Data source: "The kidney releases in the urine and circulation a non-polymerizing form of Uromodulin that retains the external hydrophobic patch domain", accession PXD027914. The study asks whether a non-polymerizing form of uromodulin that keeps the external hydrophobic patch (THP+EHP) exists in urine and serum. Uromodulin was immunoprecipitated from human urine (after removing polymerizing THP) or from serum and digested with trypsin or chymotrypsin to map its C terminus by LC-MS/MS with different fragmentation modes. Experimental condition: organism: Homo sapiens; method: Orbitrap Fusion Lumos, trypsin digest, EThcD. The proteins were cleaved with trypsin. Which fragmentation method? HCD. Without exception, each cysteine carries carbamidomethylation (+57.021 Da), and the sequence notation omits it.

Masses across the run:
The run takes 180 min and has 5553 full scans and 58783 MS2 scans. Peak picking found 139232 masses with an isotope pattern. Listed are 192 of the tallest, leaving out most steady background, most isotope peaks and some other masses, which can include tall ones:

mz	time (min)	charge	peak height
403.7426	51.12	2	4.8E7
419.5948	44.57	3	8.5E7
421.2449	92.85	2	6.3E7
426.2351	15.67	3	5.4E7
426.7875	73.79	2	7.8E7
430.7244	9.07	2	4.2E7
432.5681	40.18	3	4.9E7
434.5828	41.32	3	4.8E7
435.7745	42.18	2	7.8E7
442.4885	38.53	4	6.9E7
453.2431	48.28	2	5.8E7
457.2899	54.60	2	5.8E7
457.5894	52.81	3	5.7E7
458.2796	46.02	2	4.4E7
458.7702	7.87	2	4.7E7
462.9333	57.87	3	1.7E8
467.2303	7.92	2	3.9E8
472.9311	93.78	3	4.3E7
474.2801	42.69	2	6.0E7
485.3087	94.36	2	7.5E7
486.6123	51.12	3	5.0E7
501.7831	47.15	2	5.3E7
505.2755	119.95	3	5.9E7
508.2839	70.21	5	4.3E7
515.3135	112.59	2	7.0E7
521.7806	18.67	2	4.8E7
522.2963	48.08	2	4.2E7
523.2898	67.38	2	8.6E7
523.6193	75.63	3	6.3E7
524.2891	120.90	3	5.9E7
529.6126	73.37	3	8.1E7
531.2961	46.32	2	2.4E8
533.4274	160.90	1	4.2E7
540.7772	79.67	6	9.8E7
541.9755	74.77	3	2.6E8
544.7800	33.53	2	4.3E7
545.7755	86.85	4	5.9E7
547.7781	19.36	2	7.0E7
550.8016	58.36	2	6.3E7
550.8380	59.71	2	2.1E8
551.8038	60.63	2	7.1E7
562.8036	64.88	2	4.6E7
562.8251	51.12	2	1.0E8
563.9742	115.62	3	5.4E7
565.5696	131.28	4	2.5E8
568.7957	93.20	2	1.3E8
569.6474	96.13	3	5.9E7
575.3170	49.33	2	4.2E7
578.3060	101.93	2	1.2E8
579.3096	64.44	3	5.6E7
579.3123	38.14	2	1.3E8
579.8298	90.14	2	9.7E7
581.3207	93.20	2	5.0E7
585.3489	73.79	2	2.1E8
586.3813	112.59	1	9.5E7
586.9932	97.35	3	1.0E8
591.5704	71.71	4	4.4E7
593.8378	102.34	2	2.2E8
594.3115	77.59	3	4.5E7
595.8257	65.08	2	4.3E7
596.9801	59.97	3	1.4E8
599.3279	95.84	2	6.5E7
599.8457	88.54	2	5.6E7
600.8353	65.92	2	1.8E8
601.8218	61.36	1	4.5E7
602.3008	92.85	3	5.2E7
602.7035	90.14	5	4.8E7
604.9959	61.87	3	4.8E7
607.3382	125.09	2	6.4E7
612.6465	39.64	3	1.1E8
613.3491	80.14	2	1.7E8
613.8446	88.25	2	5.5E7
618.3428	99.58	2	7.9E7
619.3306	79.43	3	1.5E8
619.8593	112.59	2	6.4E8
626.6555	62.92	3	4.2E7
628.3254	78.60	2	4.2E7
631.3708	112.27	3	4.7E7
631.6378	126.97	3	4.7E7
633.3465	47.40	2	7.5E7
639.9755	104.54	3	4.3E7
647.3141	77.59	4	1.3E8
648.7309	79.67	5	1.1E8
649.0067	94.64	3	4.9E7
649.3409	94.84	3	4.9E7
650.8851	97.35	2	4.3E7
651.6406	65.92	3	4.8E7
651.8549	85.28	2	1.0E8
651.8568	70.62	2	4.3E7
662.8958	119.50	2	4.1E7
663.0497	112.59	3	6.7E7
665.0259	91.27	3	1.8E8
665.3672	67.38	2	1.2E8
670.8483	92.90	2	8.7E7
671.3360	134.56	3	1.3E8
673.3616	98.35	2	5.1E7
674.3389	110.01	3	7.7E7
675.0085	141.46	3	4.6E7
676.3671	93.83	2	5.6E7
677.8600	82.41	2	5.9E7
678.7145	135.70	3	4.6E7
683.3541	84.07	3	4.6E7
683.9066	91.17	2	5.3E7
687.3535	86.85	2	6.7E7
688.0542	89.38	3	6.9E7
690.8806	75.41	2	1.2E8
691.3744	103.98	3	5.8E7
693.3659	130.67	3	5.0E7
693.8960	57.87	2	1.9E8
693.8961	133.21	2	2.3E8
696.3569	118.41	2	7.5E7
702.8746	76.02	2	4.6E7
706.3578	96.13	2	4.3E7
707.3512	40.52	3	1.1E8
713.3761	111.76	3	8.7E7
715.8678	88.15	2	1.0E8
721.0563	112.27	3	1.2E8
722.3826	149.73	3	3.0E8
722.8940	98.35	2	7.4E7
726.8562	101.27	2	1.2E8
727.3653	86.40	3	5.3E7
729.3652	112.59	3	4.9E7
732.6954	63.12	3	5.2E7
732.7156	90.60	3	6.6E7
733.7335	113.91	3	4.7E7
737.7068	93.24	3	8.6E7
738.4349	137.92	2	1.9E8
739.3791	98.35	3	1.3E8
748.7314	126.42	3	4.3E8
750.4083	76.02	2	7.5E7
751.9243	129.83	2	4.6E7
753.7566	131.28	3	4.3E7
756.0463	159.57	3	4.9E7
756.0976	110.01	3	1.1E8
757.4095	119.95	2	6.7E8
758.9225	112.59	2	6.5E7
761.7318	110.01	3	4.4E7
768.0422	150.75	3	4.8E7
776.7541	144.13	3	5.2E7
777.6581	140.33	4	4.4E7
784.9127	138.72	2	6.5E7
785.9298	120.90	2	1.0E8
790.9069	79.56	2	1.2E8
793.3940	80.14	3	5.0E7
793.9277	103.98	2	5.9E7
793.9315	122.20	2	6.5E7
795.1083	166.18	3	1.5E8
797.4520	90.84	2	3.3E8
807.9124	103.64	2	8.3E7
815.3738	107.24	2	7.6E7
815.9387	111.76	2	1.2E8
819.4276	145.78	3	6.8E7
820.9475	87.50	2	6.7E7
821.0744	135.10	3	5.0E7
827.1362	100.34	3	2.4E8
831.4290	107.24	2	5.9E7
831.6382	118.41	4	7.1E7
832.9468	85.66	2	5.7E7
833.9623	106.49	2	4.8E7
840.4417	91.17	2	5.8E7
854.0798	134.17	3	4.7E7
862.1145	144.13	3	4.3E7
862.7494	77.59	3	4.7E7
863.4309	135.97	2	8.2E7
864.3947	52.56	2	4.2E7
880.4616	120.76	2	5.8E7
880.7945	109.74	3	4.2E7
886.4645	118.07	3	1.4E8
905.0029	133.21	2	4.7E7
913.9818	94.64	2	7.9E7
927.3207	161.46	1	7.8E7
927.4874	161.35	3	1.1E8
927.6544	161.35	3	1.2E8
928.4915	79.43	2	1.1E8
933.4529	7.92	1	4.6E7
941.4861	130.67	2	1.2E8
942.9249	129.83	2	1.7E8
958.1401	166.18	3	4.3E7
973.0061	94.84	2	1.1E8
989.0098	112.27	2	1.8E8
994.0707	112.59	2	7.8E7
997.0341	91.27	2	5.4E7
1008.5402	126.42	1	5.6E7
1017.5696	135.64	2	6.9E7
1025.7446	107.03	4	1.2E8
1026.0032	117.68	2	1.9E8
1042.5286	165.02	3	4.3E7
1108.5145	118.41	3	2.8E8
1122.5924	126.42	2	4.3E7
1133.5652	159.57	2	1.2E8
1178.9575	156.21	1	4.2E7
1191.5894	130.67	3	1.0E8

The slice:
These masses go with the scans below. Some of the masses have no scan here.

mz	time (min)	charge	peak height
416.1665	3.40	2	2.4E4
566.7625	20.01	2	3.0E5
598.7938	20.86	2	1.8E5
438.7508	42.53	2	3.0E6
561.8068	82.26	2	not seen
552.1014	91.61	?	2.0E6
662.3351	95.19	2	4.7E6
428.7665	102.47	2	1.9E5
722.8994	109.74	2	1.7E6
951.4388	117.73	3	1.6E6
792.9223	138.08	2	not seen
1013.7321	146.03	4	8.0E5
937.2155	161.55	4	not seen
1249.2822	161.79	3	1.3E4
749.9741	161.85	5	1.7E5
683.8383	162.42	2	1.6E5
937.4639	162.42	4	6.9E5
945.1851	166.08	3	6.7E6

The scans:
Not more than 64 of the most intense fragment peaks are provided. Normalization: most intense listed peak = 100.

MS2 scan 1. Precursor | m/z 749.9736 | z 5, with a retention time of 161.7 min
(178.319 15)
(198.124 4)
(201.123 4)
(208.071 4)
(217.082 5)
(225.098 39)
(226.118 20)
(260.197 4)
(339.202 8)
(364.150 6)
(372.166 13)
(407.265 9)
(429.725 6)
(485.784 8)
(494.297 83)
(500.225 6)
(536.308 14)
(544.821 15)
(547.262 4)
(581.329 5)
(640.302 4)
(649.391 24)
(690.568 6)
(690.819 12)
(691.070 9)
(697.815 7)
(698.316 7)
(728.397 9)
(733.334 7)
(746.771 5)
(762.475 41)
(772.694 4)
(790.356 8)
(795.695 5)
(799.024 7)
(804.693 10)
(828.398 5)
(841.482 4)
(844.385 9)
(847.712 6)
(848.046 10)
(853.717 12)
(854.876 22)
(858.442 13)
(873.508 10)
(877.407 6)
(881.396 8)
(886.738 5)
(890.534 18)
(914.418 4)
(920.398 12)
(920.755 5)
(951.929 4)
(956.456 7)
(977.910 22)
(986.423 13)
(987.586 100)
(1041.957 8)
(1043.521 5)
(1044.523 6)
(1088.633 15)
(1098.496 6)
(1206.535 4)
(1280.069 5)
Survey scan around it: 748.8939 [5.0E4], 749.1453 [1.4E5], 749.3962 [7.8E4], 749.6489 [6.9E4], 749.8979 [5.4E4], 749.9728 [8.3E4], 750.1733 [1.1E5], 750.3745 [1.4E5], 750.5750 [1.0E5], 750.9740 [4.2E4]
Assigned peaks: 260.197: y2 +LK | 407.265: y3 +F | 536.308: y4 +E | 649.391: y5 +L | 762.475: y6 +L | 890.534: y7 +Q | 987.586: y8 +P | 494.297: y8++ | 1088.633: y9 +T | 544.821: y9++ | 225.098: b2 +SH | 372.166: b3 +F | 500.225: b4 +Q | 828.398: b7 +SLQ | 956.456: b8 +Q | 547.262: b9++ +H | 640.302: b10++ +W | 697.815: b11++ +D | 733.334: b12++ +A | 790.356: b13++ +N | 854.876: b14++ +E | 920.398: b15++ +M | 977.910: b16++ +D | 1041.957: b17++ +K | 1098.496: b18++ +I | 1206.535: b20++ +SE | 804.693: b20+++ | 1280.069: b21++ +F | 853.717: b21+++ | 886.738: b22+++ +V | 873.508: y7-NH3 | 485.784: y8-NH3++ | 198.124: int. PQ-CO | 201.123: int. SL | 217.082: int. SE | 226.118: int. PQ | 339.202: int. PQL | 364.150: int. SEF | 581.329: int. PQLLE | 728.397: int. PQLLEF | 698.316: b11++ iso1
Putative peptide: SHFQSLQQHWDANEMDKISEFVTPQLLEFLK (0.99)

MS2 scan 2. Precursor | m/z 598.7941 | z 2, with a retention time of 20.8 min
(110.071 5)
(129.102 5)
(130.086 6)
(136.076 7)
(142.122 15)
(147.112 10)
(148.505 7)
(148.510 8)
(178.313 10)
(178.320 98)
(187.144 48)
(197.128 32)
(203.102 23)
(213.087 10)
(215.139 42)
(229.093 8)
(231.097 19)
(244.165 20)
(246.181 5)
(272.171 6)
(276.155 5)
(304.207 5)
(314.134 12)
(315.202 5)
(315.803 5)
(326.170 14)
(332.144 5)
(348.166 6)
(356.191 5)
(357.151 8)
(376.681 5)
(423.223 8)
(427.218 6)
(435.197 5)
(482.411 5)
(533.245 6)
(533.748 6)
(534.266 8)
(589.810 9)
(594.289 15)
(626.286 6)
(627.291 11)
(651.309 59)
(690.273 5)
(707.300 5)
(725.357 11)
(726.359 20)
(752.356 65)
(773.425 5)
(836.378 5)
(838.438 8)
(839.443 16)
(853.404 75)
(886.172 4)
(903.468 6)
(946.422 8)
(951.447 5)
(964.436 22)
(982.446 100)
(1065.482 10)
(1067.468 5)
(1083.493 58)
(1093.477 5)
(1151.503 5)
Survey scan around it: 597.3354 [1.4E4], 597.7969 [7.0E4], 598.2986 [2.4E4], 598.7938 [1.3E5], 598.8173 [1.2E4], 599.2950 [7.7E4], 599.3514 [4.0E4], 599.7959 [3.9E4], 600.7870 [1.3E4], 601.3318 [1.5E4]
Assigned peaks: 147.112: y1 +K | 276.155: y2 +E | 423.223: y3 +F | 594.289: y5 +GN | 651.309: y6 +G | 752.356: y7 +T | 376.681: y7++ | 853.404: y8 +T | 982.446: y9 +E | 1083.493: y10 +T | 215.139: b2 +IT | 129.102: y1-H2O | 130.086: y1-NH3 | 836.378: y8-NH3 | 964.436: y9-H2O | 1065.482: y10-H2O | 533.245: y10-H2O++ | 197.128: b2-H2O | 326.170: b3-H2O | 427.218: b4-H2O | 187.144: a2 | 203.102: int. TT | 213.087: int. TE-H2O | 231.097: int. TE | 314.134: int. TET-H2O | 332.144: int. TET | 533.748: y10-H2O++ iso1
Putative peptide: ITETTGGNFEK (0.99)
Likely co-fragmented peptide: NGGQLVNSYSR/2 at m/z 597.80, with 229.093: b3 | 357.151: b4 | 626.286: y5 | 725.357: y6 | 838.438: y7

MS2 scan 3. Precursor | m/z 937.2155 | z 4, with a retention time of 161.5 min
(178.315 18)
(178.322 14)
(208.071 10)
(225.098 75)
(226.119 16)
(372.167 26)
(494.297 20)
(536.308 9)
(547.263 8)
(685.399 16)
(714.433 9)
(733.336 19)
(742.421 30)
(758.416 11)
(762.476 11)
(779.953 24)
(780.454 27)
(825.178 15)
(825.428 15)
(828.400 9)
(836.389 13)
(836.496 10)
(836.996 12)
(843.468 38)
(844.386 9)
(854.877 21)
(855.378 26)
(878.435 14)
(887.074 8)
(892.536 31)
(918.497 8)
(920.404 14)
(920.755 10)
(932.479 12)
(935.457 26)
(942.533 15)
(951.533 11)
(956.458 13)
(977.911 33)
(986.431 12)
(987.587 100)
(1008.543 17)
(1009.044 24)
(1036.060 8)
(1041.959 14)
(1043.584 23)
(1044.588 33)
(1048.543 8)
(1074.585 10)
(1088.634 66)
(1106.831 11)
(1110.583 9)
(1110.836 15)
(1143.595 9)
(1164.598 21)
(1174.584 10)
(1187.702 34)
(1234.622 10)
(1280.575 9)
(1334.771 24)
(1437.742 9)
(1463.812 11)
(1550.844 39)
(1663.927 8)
The same neutral mass as scan 1, in a different charge state and at about the same time. The peaks in common include scan 1's b15++, b16++, b17++, y4, y6, y8, y8++ and y9.
Assigned peaks: 536.308: y4 | 762.476: y6 +LL | 987.587: y8 +PQ | 494.297: y8++ | 1088.634: y9 +T | 1187.702: y10 +V | 1334.771: y11 +F | 1463.812: y12 +E | 1550.844: y13 +S | 1663.927: y14 +I | 1174.584: y29+++ | 225.098: b2 +SH | 372.167: b3 +F | 828.400: b7 | 956.458: b8 +Q | 547.263: b9++ +H | 733.336: b12++ +WDA | 854.877: b14++ +NE | 920.404: b15++ +M | 977.911: b16++ +D | 1041.959: b17++ +K | 226.119: int. PQ | 855.378: b14++ iso1
Putative peptide: SHFQSLQQHWDANEMDKISEFVTPQLLEFLK (0.99)

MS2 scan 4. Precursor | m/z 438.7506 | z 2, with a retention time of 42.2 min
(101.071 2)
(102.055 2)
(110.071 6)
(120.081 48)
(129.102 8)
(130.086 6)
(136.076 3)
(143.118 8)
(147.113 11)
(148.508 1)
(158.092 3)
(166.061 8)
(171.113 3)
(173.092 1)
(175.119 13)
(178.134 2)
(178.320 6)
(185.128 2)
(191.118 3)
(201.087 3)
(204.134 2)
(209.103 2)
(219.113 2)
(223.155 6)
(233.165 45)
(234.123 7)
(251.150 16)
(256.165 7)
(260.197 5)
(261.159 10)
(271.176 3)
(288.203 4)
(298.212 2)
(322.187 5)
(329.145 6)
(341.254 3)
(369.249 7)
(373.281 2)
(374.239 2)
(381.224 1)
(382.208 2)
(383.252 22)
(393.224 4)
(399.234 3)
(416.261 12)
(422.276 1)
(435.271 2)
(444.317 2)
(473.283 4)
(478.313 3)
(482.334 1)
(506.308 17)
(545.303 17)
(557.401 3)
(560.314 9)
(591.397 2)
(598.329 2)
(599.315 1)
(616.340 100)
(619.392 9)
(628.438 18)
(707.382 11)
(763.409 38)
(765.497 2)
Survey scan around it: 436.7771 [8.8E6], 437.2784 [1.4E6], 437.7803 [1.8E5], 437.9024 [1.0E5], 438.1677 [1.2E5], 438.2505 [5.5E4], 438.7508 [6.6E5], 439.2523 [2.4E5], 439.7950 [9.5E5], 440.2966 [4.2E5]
Assigned peaks: 175.119: y1 +R | 288.203: y2 +I | 416.261: y3 +Q | 545.303: y4 +E | 616.340: y5 +A | 763.409: y6 +F | 382.208: y6++ | 261.159: b2 +LF | 158.092: y1-NH3 | 271.176: y2-NH3 | 399.234: y3-NH3 | 598.329: y5-H2O | 599.315: y5-NH3 | 233.165: a2 | 173.092: int. AE-CO | 191.118: int. FA-CO | 201.087: int. AE | 219.113: int. FA | 329.145: int. AEQ | 101.071: imm Q | 102.055: imm E | 120.081: imm F
Putative peptide: LFAEQIR (0.50); else IFAEQIR (0.50)
Mass alone cannot separate the I and L versions.

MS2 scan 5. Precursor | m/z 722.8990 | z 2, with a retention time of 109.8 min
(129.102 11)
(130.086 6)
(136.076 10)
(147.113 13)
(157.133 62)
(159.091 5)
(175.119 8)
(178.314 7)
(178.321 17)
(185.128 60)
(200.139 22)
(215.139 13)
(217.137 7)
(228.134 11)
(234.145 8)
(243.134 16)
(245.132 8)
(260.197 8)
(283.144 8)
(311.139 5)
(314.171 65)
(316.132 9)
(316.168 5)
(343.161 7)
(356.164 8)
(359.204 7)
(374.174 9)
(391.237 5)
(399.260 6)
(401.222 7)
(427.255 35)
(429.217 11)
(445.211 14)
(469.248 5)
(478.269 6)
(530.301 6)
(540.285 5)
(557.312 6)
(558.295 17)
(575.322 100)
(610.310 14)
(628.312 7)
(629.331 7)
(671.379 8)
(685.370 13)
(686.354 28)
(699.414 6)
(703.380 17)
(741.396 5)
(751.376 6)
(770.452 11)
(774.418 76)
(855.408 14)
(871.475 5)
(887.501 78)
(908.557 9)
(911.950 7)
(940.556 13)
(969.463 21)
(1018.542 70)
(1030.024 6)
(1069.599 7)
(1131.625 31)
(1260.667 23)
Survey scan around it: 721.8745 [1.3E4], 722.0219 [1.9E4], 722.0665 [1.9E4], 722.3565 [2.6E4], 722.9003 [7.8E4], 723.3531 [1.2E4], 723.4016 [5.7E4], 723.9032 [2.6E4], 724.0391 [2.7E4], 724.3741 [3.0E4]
Assigned peaks: 147.113: y1 +K | 260.197: y2 +I | 391.237: y3 +M | 478.269: y4 +S | 575.322: y5 +P | 703.380: y6 +Q | 774.418: y7 +A | 887.501: y8 +L | 1018.542: y9 +M | 1131.625: y10 +L | 1260.667: y11 +E | 185.128: b2 +AI | 314.171: b3 +E | 427.255: b4 +L | 558.295: b5 +M | 671.379: b6 +L | 129.102: y1-H2O | 130.086: y1-NH3 | 557.312: y5-H2O | 685.370: y6-H2O | 686.354: y6-NH3 | 540.285: b5-H2O | 157.133: a2 | 399.260: a4 | 530.301: a5 | 215.139: int. IE-CO | 217.137: int. LM-CO | 243.134: int. IE | 245.132: int. LM | 316.132: int. PSM | 316.168: int. MLA | 356.164: int. ELM-H2O | 374.174: int. ELM | 429.217: int. PSMI
Putative peptide: AIELMLAQPSMIK (0.99)

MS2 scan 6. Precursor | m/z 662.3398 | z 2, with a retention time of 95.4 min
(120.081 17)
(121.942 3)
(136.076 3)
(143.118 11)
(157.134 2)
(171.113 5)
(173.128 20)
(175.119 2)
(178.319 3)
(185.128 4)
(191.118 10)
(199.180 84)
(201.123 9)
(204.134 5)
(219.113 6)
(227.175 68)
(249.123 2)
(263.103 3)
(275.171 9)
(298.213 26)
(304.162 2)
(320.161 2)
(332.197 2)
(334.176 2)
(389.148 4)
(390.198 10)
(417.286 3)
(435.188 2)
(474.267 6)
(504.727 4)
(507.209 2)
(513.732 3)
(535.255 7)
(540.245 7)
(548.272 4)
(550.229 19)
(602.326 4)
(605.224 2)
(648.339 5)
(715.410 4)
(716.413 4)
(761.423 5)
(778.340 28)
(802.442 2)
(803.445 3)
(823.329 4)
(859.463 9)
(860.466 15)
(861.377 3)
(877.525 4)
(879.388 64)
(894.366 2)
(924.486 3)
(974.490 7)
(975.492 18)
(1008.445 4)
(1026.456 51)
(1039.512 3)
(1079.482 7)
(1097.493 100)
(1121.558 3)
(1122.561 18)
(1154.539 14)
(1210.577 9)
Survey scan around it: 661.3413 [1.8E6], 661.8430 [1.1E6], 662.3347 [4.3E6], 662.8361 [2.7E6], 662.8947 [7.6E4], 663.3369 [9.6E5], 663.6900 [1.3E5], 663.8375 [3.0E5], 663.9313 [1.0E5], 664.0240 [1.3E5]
Assigned peaks: 204.134: y2 +GK | 275.171: y3 +A | 390.198: y4 +D | 550.229: y5 +C | 778.340: y7 +DL | 879.388: y8 +T | 1026.456: y9 +F | 513.732: y9++ | 1097.493: y10 +A | 1210.577: y11 +L | 227.175: b2 +LL | 298.213: b3 +A | 861.377: y8-H2O | 1008.445: y9-H2O | 504.727: y9-H2O++ | 1079.482: y10-H2O | 540.245: y10-H2O++ | 199.180: a2 | 157.134: int. LA-CO | 185.128: int. LA | 191.118: int. AF-CO | 219.113: int. AF | 249.123: int. FT | 320.161: int. AFT | 332.197: int. LAF | 389.148: int. DLC | 435.188: int. AFTD | 120.081: imm F
Putative peptide: LLAFTDLCDAGK (0.90)

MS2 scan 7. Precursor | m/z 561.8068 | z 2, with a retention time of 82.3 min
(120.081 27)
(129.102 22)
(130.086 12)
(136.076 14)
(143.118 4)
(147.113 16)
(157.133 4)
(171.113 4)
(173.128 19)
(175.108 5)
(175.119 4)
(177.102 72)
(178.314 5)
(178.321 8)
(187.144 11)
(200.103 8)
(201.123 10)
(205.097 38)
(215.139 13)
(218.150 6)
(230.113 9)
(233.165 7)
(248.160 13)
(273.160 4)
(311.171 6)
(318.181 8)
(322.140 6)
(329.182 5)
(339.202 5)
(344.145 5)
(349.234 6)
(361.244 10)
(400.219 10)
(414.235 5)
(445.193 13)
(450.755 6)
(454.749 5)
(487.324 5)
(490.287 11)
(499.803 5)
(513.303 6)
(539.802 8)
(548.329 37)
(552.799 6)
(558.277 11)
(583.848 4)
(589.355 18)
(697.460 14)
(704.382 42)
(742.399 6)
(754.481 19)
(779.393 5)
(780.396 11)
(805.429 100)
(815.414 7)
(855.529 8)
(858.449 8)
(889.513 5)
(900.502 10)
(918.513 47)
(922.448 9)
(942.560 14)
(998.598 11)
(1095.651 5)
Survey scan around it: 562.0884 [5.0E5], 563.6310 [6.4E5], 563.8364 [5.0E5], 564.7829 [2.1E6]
Assigned peaks: 147.113: y1 +K | 248.160: y2 +T | 361.244: y3 +I | 490.287: y4 +E | 589.355: y5 +V | 704.382: y6 +D | 805.429: y7 +T | 918.513: y8 +L | 205.097: b2 +GF | 318.181: b3 +L | 129.102: y1-H2O | 130.086: y1-NH3 | 900.502: y8-H2O | 450.755: y8-H2O++ | 177.102: a2 | 552.799: precursor-H2O++ | 187.144: int. LT-CO | 215.139: int. LT | 344.145: int. DVE | 445.193: int. TDVE | 120.081: imm F
Putative peptide: GFLTDVEITK (0.99)

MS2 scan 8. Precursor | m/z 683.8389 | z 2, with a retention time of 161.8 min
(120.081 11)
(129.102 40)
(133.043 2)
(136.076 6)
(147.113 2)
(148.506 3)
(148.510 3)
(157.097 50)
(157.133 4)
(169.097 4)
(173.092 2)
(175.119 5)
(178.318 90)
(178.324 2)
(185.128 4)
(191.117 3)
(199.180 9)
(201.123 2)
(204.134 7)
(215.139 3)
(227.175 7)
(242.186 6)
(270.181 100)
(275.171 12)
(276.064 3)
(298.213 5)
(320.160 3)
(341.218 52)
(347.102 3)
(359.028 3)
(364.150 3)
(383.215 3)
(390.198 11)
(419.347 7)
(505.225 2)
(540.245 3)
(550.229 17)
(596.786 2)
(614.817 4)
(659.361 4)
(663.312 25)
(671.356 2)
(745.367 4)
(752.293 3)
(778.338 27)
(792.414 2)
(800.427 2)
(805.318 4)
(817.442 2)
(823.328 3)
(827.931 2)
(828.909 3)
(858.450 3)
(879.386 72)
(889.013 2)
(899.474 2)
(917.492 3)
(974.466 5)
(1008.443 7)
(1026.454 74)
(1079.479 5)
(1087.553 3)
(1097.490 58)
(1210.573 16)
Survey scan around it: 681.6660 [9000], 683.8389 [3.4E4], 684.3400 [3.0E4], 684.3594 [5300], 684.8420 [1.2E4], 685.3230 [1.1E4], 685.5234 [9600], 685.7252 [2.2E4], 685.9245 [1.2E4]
Compared with scan 6, the neutral mass is about 43.00 Da heavier. The peaks in common include that scan's y3, y4, y5, y7, y8, y9, y10 and y11. Moved by the same mass: that scan's b2 to 270.181, b3 to 341.218.
Assigned peaks: 147.113: y1 +K | 204.134: y2 +G | 275.171: y3 +A | 390.198: y4 +D | 550.229: y5 +C | 663.312: y6 +L | 778.338: y7 +D | 879.386: y8 +T | 1026.454: y9 +F | 1097.490: y10 +A | 1210.573: y11 +L | 157.097: b1 +(+43.01)-L | 270.181: b2 +L | 341.218: b3 +A | 817.442: b7 | 1008.443: y9-H2O | 1079.479: y10-H2O | 540.245: y10-H2O++ | 596.786: y11-H2O++ | 129.102: a1 | 242.186: a2 | 157.133: int. LA-CO | 185.128: int. LA | 276.064: int. CD | 320.160: int. AFT | 347.102: int. CDA | 364.150: int. FTD | 120.081: imm F | 133.043: imm C(cam)
Putative peptide: (+43.01)-LLAFTDLCDAGK (0.85)

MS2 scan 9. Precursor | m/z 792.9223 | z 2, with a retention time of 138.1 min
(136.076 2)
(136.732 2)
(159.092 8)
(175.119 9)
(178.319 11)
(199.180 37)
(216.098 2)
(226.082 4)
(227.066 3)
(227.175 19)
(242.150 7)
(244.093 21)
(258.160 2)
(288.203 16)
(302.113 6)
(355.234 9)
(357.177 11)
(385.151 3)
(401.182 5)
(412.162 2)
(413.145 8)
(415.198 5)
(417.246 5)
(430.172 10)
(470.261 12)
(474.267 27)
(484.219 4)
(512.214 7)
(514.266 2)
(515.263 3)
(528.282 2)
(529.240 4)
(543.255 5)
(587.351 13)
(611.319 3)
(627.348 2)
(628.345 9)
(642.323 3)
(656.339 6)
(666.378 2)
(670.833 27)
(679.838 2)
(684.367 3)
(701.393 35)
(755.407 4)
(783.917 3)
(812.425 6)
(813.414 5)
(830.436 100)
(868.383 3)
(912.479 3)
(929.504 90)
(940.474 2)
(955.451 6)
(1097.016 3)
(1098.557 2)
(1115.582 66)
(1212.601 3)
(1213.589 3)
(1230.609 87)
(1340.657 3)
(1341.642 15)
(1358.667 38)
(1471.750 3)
Assigned peaks: 175.119: y1 +R | 288.203: y2 +L | 417.246: y3 +E | 474.267: y4 +G | 587.351: y5 +L | 701.393: y6 +N | 830.436: y7 +E | 929.504: y8 +V | 1115.582: y9 +W | 1230.609: y10 +D | 1358.667: y11 +Q | 679.838: y11++ | 1471.750: y12 +L | 227.175: b2 +LL | 355.234: b3 +Q | 470.261: b4 +D | 656.339: b5 +W | 755.407: b6 +V | 684.367: y6-NH3 | 812.425: y7-H2O | 813.414: y7-NH3 | 912.479: y8-NH3 | 1098.557: y9-NH3 | 1212.601: y10-H2O | 1213.589: y10-NH3 | 1340.657: y11-H2O | 1341.642: y11-NH3 | 670.833: y11-H2O++ | 199.180: a2 | 628.345: a5 | 783.917: precursor-H2O++ | 216.098: int. QD-CO | 242.150: int. LQ | 244.093: int. QD | 302.113: int. DW | 357.177: int. LQD | 401.182: int. DWV | 415.198: int. WVE | 430.172: int. QDW | 529.240: int. QDWV | 543.255: int. LQDW | 159.092: imm W
Putative peptide: LLQDWVENLGELR (0.99)

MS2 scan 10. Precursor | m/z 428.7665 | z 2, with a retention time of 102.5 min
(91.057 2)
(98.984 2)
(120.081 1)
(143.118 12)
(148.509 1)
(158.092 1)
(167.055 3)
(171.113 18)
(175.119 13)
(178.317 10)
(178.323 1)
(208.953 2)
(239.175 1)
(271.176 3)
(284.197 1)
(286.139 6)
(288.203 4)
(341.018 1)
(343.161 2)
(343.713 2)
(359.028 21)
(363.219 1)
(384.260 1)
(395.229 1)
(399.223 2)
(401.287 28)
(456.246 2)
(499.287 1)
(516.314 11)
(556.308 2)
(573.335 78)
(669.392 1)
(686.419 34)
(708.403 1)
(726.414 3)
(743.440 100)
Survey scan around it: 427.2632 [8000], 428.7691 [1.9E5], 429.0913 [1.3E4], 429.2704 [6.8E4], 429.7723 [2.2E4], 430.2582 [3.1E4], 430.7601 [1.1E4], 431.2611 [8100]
Assigned peaks: 175.119: y1 +R | 288.203: y2 +L | 401.287: y3 +L | 516.314: y4 +D | 573.335: y5 +G | 686.419: y6 +L | 343.713: y6++ | 743.440: y7 +G | 171.113: b2 +LG | 284.197: b3 +L | 456.246: b5 +GD | 158.092: y1-NH3 | 271.176: y2-NH3 | 384.260: y3-NH3 | 499.287: y4-NH3 | 556.308: y5-NH3 | 669.392: y6-NH3 | 726.414: y7-NH3 | 363.219: y7-H2O++ | 143.118: a2 | 286.139: int. LGD | 343.161: int. GLGD | 399.223: int. LGDL
Putative peptide: LGLGDLLR (0.99)

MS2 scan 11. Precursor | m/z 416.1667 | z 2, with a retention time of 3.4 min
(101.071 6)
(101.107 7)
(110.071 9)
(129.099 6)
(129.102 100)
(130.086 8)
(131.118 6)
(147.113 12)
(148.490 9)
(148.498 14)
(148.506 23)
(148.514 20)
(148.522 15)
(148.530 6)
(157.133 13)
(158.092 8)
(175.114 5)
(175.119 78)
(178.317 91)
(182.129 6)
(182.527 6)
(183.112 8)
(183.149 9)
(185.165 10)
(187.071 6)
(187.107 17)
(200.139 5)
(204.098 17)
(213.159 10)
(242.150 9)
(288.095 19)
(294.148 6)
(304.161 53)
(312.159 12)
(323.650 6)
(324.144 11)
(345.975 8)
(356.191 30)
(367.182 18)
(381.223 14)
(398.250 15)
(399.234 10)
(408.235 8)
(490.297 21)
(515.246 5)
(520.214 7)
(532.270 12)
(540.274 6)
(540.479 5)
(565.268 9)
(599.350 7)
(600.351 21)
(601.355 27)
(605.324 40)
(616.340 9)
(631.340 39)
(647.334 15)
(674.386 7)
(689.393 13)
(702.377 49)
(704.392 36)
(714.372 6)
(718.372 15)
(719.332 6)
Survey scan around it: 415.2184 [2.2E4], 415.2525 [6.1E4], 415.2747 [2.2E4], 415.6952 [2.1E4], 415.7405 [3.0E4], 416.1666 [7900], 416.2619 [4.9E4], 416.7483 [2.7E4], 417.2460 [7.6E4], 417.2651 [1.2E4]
Assigned peaks: none made
Putative peptide: unknown

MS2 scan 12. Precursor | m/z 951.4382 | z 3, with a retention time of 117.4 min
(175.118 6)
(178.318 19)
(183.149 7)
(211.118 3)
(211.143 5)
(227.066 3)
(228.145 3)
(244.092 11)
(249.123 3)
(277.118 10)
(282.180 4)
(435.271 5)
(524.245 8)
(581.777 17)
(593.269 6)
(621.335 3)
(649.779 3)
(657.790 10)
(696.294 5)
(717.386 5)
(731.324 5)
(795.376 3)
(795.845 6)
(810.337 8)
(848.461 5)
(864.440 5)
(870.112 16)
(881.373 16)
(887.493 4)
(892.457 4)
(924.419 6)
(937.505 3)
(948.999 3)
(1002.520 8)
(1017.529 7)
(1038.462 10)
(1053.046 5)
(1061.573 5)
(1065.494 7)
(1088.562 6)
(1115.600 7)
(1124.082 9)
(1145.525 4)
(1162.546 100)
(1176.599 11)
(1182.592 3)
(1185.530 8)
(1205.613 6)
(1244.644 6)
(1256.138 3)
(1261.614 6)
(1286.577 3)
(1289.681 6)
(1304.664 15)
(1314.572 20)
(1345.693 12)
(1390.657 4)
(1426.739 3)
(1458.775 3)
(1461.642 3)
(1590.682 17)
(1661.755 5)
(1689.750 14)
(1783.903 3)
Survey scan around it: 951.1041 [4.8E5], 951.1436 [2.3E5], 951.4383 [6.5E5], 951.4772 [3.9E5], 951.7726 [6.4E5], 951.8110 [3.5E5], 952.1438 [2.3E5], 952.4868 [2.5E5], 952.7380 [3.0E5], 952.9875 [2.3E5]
Assigned peaks: 175.118: y1 +R | 524.245: y4 +AYD | 696.294: y6 +GD | 810.337: y7 +N | 881.373: y8 +A | 1065.494: y10 +LA | 1162.546: y11 +P | 581.777: y11++ | 1261.614: y12 +V | 1390.657: y13 +E | 228.145: b2 +AR | 795.376: b7 | 924.419: b8 +E | 1038.462: b9 +N | 1185.530: b10 +F | 593.269: b10++ | 1314.572: b11 +E | 657.790: b11++ | 1461.642: b12 +F | 731.324: b12++ | 1590.682: b13 +E | 795.845: b13++ | 1689.750: b14 +V | 1145.525: y11-NH3 | 211.118: b2-NH3 | 1286.577: a11 | 1661.755: a14 | 183.149: int. PL-CO | 211.143: int. PL | 244.092: int. EN | 249.123: int. FE-CO | 277.118: int. FE | 282.180: int. PLA
Putative peptide: ARPYSGYENFEFEVPLAANGDAYDR as its M+1 isotope (0.99)

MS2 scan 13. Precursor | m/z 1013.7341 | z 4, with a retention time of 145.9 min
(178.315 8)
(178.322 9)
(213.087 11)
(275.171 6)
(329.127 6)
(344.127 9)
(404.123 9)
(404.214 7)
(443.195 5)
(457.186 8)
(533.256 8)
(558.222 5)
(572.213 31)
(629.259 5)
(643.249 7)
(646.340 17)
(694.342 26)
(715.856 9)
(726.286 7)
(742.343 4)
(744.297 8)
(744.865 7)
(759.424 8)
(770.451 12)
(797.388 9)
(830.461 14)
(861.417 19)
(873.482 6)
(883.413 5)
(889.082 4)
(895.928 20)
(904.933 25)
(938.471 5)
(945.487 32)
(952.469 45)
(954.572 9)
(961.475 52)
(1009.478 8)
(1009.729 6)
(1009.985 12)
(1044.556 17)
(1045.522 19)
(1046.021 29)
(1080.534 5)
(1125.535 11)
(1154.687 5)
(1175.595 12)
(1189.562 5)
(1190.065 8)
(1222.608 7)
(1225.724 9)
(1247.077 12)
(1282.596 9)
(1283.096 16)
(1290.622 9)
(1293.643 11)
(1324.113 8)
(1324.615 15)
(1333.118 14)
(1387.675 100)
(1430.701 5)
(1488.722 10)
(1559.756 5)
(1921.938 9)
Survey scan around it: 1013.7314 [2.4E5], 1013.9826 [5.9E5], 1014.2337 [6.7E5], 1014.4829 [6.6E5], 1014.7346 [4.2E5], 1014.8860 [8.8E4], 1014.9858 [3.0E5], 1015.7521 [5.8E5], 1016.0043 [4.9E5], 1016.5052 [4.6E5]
Assigned peaks: 275.171: y3 +GAK | 404.214: y4 +E | 533.256: y5 +E | 646.340: y6 +L | 759.424: y7 +I | 830.461: y8 +A | 945.487: y9 +D | 1044.556: y10 +V | 1175.595: y11 +M | 1290.622: y12 +D | 1387.675: y13 +P | 694.342: y13++ | 1488.722: y14 +T | 744.865: y14++ | 1559.756: y15 +A | 873.482: b7 | 1222.608: b10 +GYE | 1293.643: b11 +A | 1430.701: b12 +H | 715.856: b12++ | 797.388: b13++ +Y | 861.417: b14++ +Q | 904.933: b15++ +S | 1921.938: b16 +L | 961.475: b16++ | 1045.522: b18++ +PA | 1125.535: b19++ +C | 1189.562: b20++ +Q | 1247.077: b21++ +D | 1282.596: b22++ +A | 1333.118: b23++ +T | 889.082: b23+++ | 895.928: b15-H2O++ | 952.469: b16-H2O++ | 1324.113: b23-H2O++ | 1324.615: b23-NH3++ | 1009.478: precursor-NH3++++ | 213.087: int. PD | 329.127: int. PAC | 344.127: int. PDM | 404.123: int. CQD | 443.195: int. PDMV | 457.186: int. PACQ | 558.222: int. PDMVD | 572.213: int. PACQD | 629.259: int. PDMVDA | 643.249: int. PACQDA | 1009.729: precursor-NH3++++ iso1 | 1009.985: precursor-NH3++++ iso2 | 1046.021: b18++ iso1 | 1190.065: b20++ iso1 | 1283.096: b22++ iso1
Putative peptide: FVRDELLGYEAHYQSLPACQDATPDMVDAILEEGAK (0.99)

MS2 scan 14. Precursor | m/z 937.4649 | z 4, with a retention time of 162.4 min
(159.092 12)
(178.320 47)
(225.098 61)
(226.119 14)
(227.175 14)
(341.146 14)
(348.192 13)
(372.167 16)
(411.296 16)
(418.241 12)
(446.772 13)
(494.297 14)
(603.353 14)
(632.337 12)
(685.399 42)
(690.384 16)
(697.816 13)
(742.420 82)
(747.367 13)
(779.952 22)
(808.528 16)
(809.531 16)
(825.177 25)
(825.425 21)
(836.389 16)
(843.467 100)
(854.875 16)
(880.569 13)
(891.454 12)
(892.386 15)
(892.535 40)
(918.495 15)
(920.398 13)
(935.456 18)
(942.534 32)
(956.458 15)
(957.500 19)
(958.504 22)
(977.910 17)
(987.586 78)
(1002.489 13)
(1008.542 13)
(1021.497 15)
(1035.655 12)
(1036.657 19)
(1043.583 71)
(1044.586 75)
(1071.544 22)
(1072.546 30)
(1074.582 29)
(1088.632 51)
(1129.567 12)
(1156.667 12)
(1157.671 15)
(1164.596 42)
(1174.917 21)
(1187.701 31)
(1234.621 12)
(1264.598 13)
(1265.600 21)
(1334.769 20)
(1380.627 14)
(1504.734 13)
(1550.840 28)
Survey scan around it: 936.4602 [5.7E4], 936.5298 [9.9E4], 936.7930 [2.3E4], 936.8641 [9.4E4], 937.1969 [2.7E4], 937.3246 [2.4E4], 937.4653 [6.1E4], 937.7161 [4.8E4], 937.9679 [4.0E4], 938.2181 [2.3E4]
Assigned peaks: 987.586: y8 | 494.297: y8++ | 1088.632: y9 +T | 1187.701: y10 +V | 1334.769: y11 +F | 1550.840: y13 +SE | 225.098: b2 +SH | 372.167: b3 +F | 956.458: b8 | 697.816: b11++ +HWD | 854.875: b14++ +ANE | 920.398: b15++ +M | 977.910: b16++ +D | 348.192: int. FVT | 159.092: imm W
Putative peptide: SHFQSLQQHWDANEMDKISEFVTPQLLEFLK as its M+1 isotope (0.90)

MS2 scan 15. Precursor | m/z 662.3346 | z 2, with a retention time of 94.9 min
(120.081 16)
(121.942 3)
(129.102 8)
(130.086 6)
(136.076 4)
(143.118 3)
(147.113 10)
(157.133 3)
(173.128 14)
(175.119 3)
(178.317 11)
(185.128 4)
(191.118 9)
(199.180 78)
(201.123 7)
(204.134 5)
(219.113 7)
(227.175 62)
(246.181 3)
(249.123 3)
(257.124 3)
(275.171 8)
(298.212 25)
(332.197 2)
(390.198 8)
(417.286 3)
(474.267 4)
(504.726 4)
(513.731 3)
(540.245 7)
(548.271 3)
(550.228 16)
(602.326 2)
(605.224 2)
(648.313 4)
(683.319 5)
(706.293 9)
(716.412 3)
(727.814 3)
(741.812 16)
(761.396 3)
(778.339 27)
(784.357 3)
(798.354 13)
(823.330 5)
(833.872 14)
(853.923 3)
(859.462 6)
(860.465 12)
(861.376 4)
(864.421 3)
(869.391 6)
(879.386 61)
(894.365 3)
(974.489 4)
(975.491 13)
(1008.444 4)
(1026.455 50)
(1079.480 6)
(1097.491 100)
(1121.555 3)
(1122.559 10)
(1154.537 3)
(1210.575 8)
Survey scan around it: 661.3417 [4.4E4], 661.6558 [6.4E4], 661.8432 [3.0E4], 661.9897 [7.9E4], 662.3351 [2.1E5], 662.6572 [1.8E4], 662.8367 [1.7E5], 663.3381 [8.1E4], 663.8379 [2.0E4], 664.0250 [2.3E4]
The same precursor as scan 6 and at about the same time. Shared peaks include that scan's y4, y5, y7, y8, y9, y9++, y10 and y11.
Assigned peaks: 147.113: y1 +K | 204.134: y2 +G | 275.171: y3 +A | 390.198: y4 +D | 550.228: y5 +C | 778.339: y7 +DL | 879.386: y8 +T | 1026.455: y9 +F | 513.731: y9++ | 1097.491: y10 +A | 1210.575: y11 +L | 227.175: b2 +LL | 298.212: b3 +A | 129.102: y1-H2O | 130.086: y1-NH3 | 861.376: y8-H2O | 1008.444: y9-H2O | 504.726: y9-H2O++ | 1079.480: y10-H2O | 540.245: y10-H2O++ | 199.180: a2 | 157.133: int. LA-CO | 185.128: int. LA | 191.118: int. AF-CO | 219.113: int. AF | 249.123: int. FT | 332.197: int. LAF | 120.081: imm F
Putative peptide: LLAFTDLCDAGK (0.99)
Likely co-fragmented peptide: SLFDGSLQGIER/2 at m/z 661.34, with 175.119: y1 | 201.123: b2 | 474.267: y4 | 602.326: y5 | 859.462: y8 | 974.489: y9 | 1121.555: y10

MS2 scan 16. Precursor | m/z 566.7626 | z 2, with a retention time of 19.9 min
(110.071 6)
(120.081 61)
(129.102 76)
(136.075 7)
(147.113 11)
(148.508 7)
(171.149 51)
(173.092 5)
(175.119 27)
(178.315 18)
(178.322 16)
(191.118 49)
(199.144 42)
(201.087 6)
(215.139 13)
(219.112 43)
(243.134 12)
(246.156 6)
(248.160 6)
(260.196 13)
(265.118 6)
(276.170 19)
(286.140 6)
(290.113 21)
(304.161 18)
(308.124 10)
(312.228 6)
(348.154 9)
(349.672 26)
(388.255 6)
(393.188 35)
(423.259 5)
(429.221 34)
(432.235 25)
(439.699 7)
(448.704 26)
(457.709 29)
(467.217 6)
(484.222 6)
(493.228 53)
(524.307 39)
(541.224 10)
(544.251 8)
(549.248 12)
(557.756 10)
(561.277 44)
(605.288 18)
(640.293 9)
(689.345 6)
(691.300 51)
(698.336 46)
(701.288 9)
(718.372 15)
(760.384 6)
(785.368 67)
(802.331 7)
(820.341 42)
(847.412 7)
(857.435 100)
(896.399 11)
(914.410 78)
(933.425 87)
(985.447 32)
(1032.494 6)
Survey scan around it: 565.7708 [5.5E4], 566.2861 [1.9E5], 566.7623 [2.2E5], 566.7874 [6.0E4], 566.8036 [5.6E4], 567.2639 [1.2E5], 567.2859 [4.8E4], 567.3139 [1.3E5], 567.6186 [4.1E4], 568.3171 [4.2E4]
Assigned peaks: 175.119: y1 +R | 246.156: y2 +A | 432.235: y3 +W | 561.277: y4 +E | 698.336: y5 +H | 349.672: y5++ | 785.368: y6 +S | 393.188: y6++ | 914.410: y7 +E | 457.709: y7++ | 985.447: y8 +A | 493.228: y8++ | 219.112: b2 +FA | 348.154: b3 +E | 701.288: b6 +SHE | 544.251: y4-NH3 | 896.399: y7-H2O | 448.704: y7-H2O++ | 484.222: y8-H2O++ | 191.118: a2 | 557.756: precursor-H2O++ | 173.092: int. AE-CO | 201.087: int. AE | 110.071: imm H | 120.081: imm F
Putative peptide: FAESHEWAR (0.99)
Likely co-fragmented peptide: VVLEGNTDER/2 at m/z 566.29, with 199.144: b2 | 304.161: y2 | 312.228: b3 | 691.300: y6 | 820.341: y7 | 933.425: y8 | 1032.494: y9

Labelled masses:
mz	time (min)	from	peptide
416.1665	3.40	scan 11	not assigned
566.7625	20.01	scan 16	FAESHEWAR
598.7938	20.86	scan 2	ITETTGGNFEK
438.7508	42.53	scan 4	LFAEQIR (I or L uncertain)
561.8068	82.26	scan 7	GFLTDVEITK
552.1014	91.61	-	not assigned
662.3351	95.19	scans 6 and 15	LLAFTDLCDAGK
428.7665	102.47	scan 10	LGLGDLLR
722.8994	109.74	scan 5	AIELMLAQPSMIK
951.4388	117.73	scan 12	ARPYSGYENFEFEVPLAANGDAYDR as its M+1 isotope
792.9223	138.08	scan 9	LLQDWVENLGELR
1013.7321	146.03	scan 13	FVRDELLGYEAHYQSLPACQDATPDMVDAILEEGAK
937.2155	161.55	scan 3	SHFQSLQQHWDANEMDKISEFVTPQLLEFLK
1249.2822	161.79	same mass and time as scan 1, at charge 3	SHFQSLQQHWDANEMDKISEFVTPQLLEFLK
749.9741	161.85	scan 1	SHFQSLQQHWDANEMDKISEFVTPQLLEFLK
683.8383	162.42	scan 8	(+43.01)-LLAFTDLCDAGK
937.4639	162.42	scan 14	SHFQSLQQHWDANEMDKISEFVTPQLLEFLK as its M+1 isotope
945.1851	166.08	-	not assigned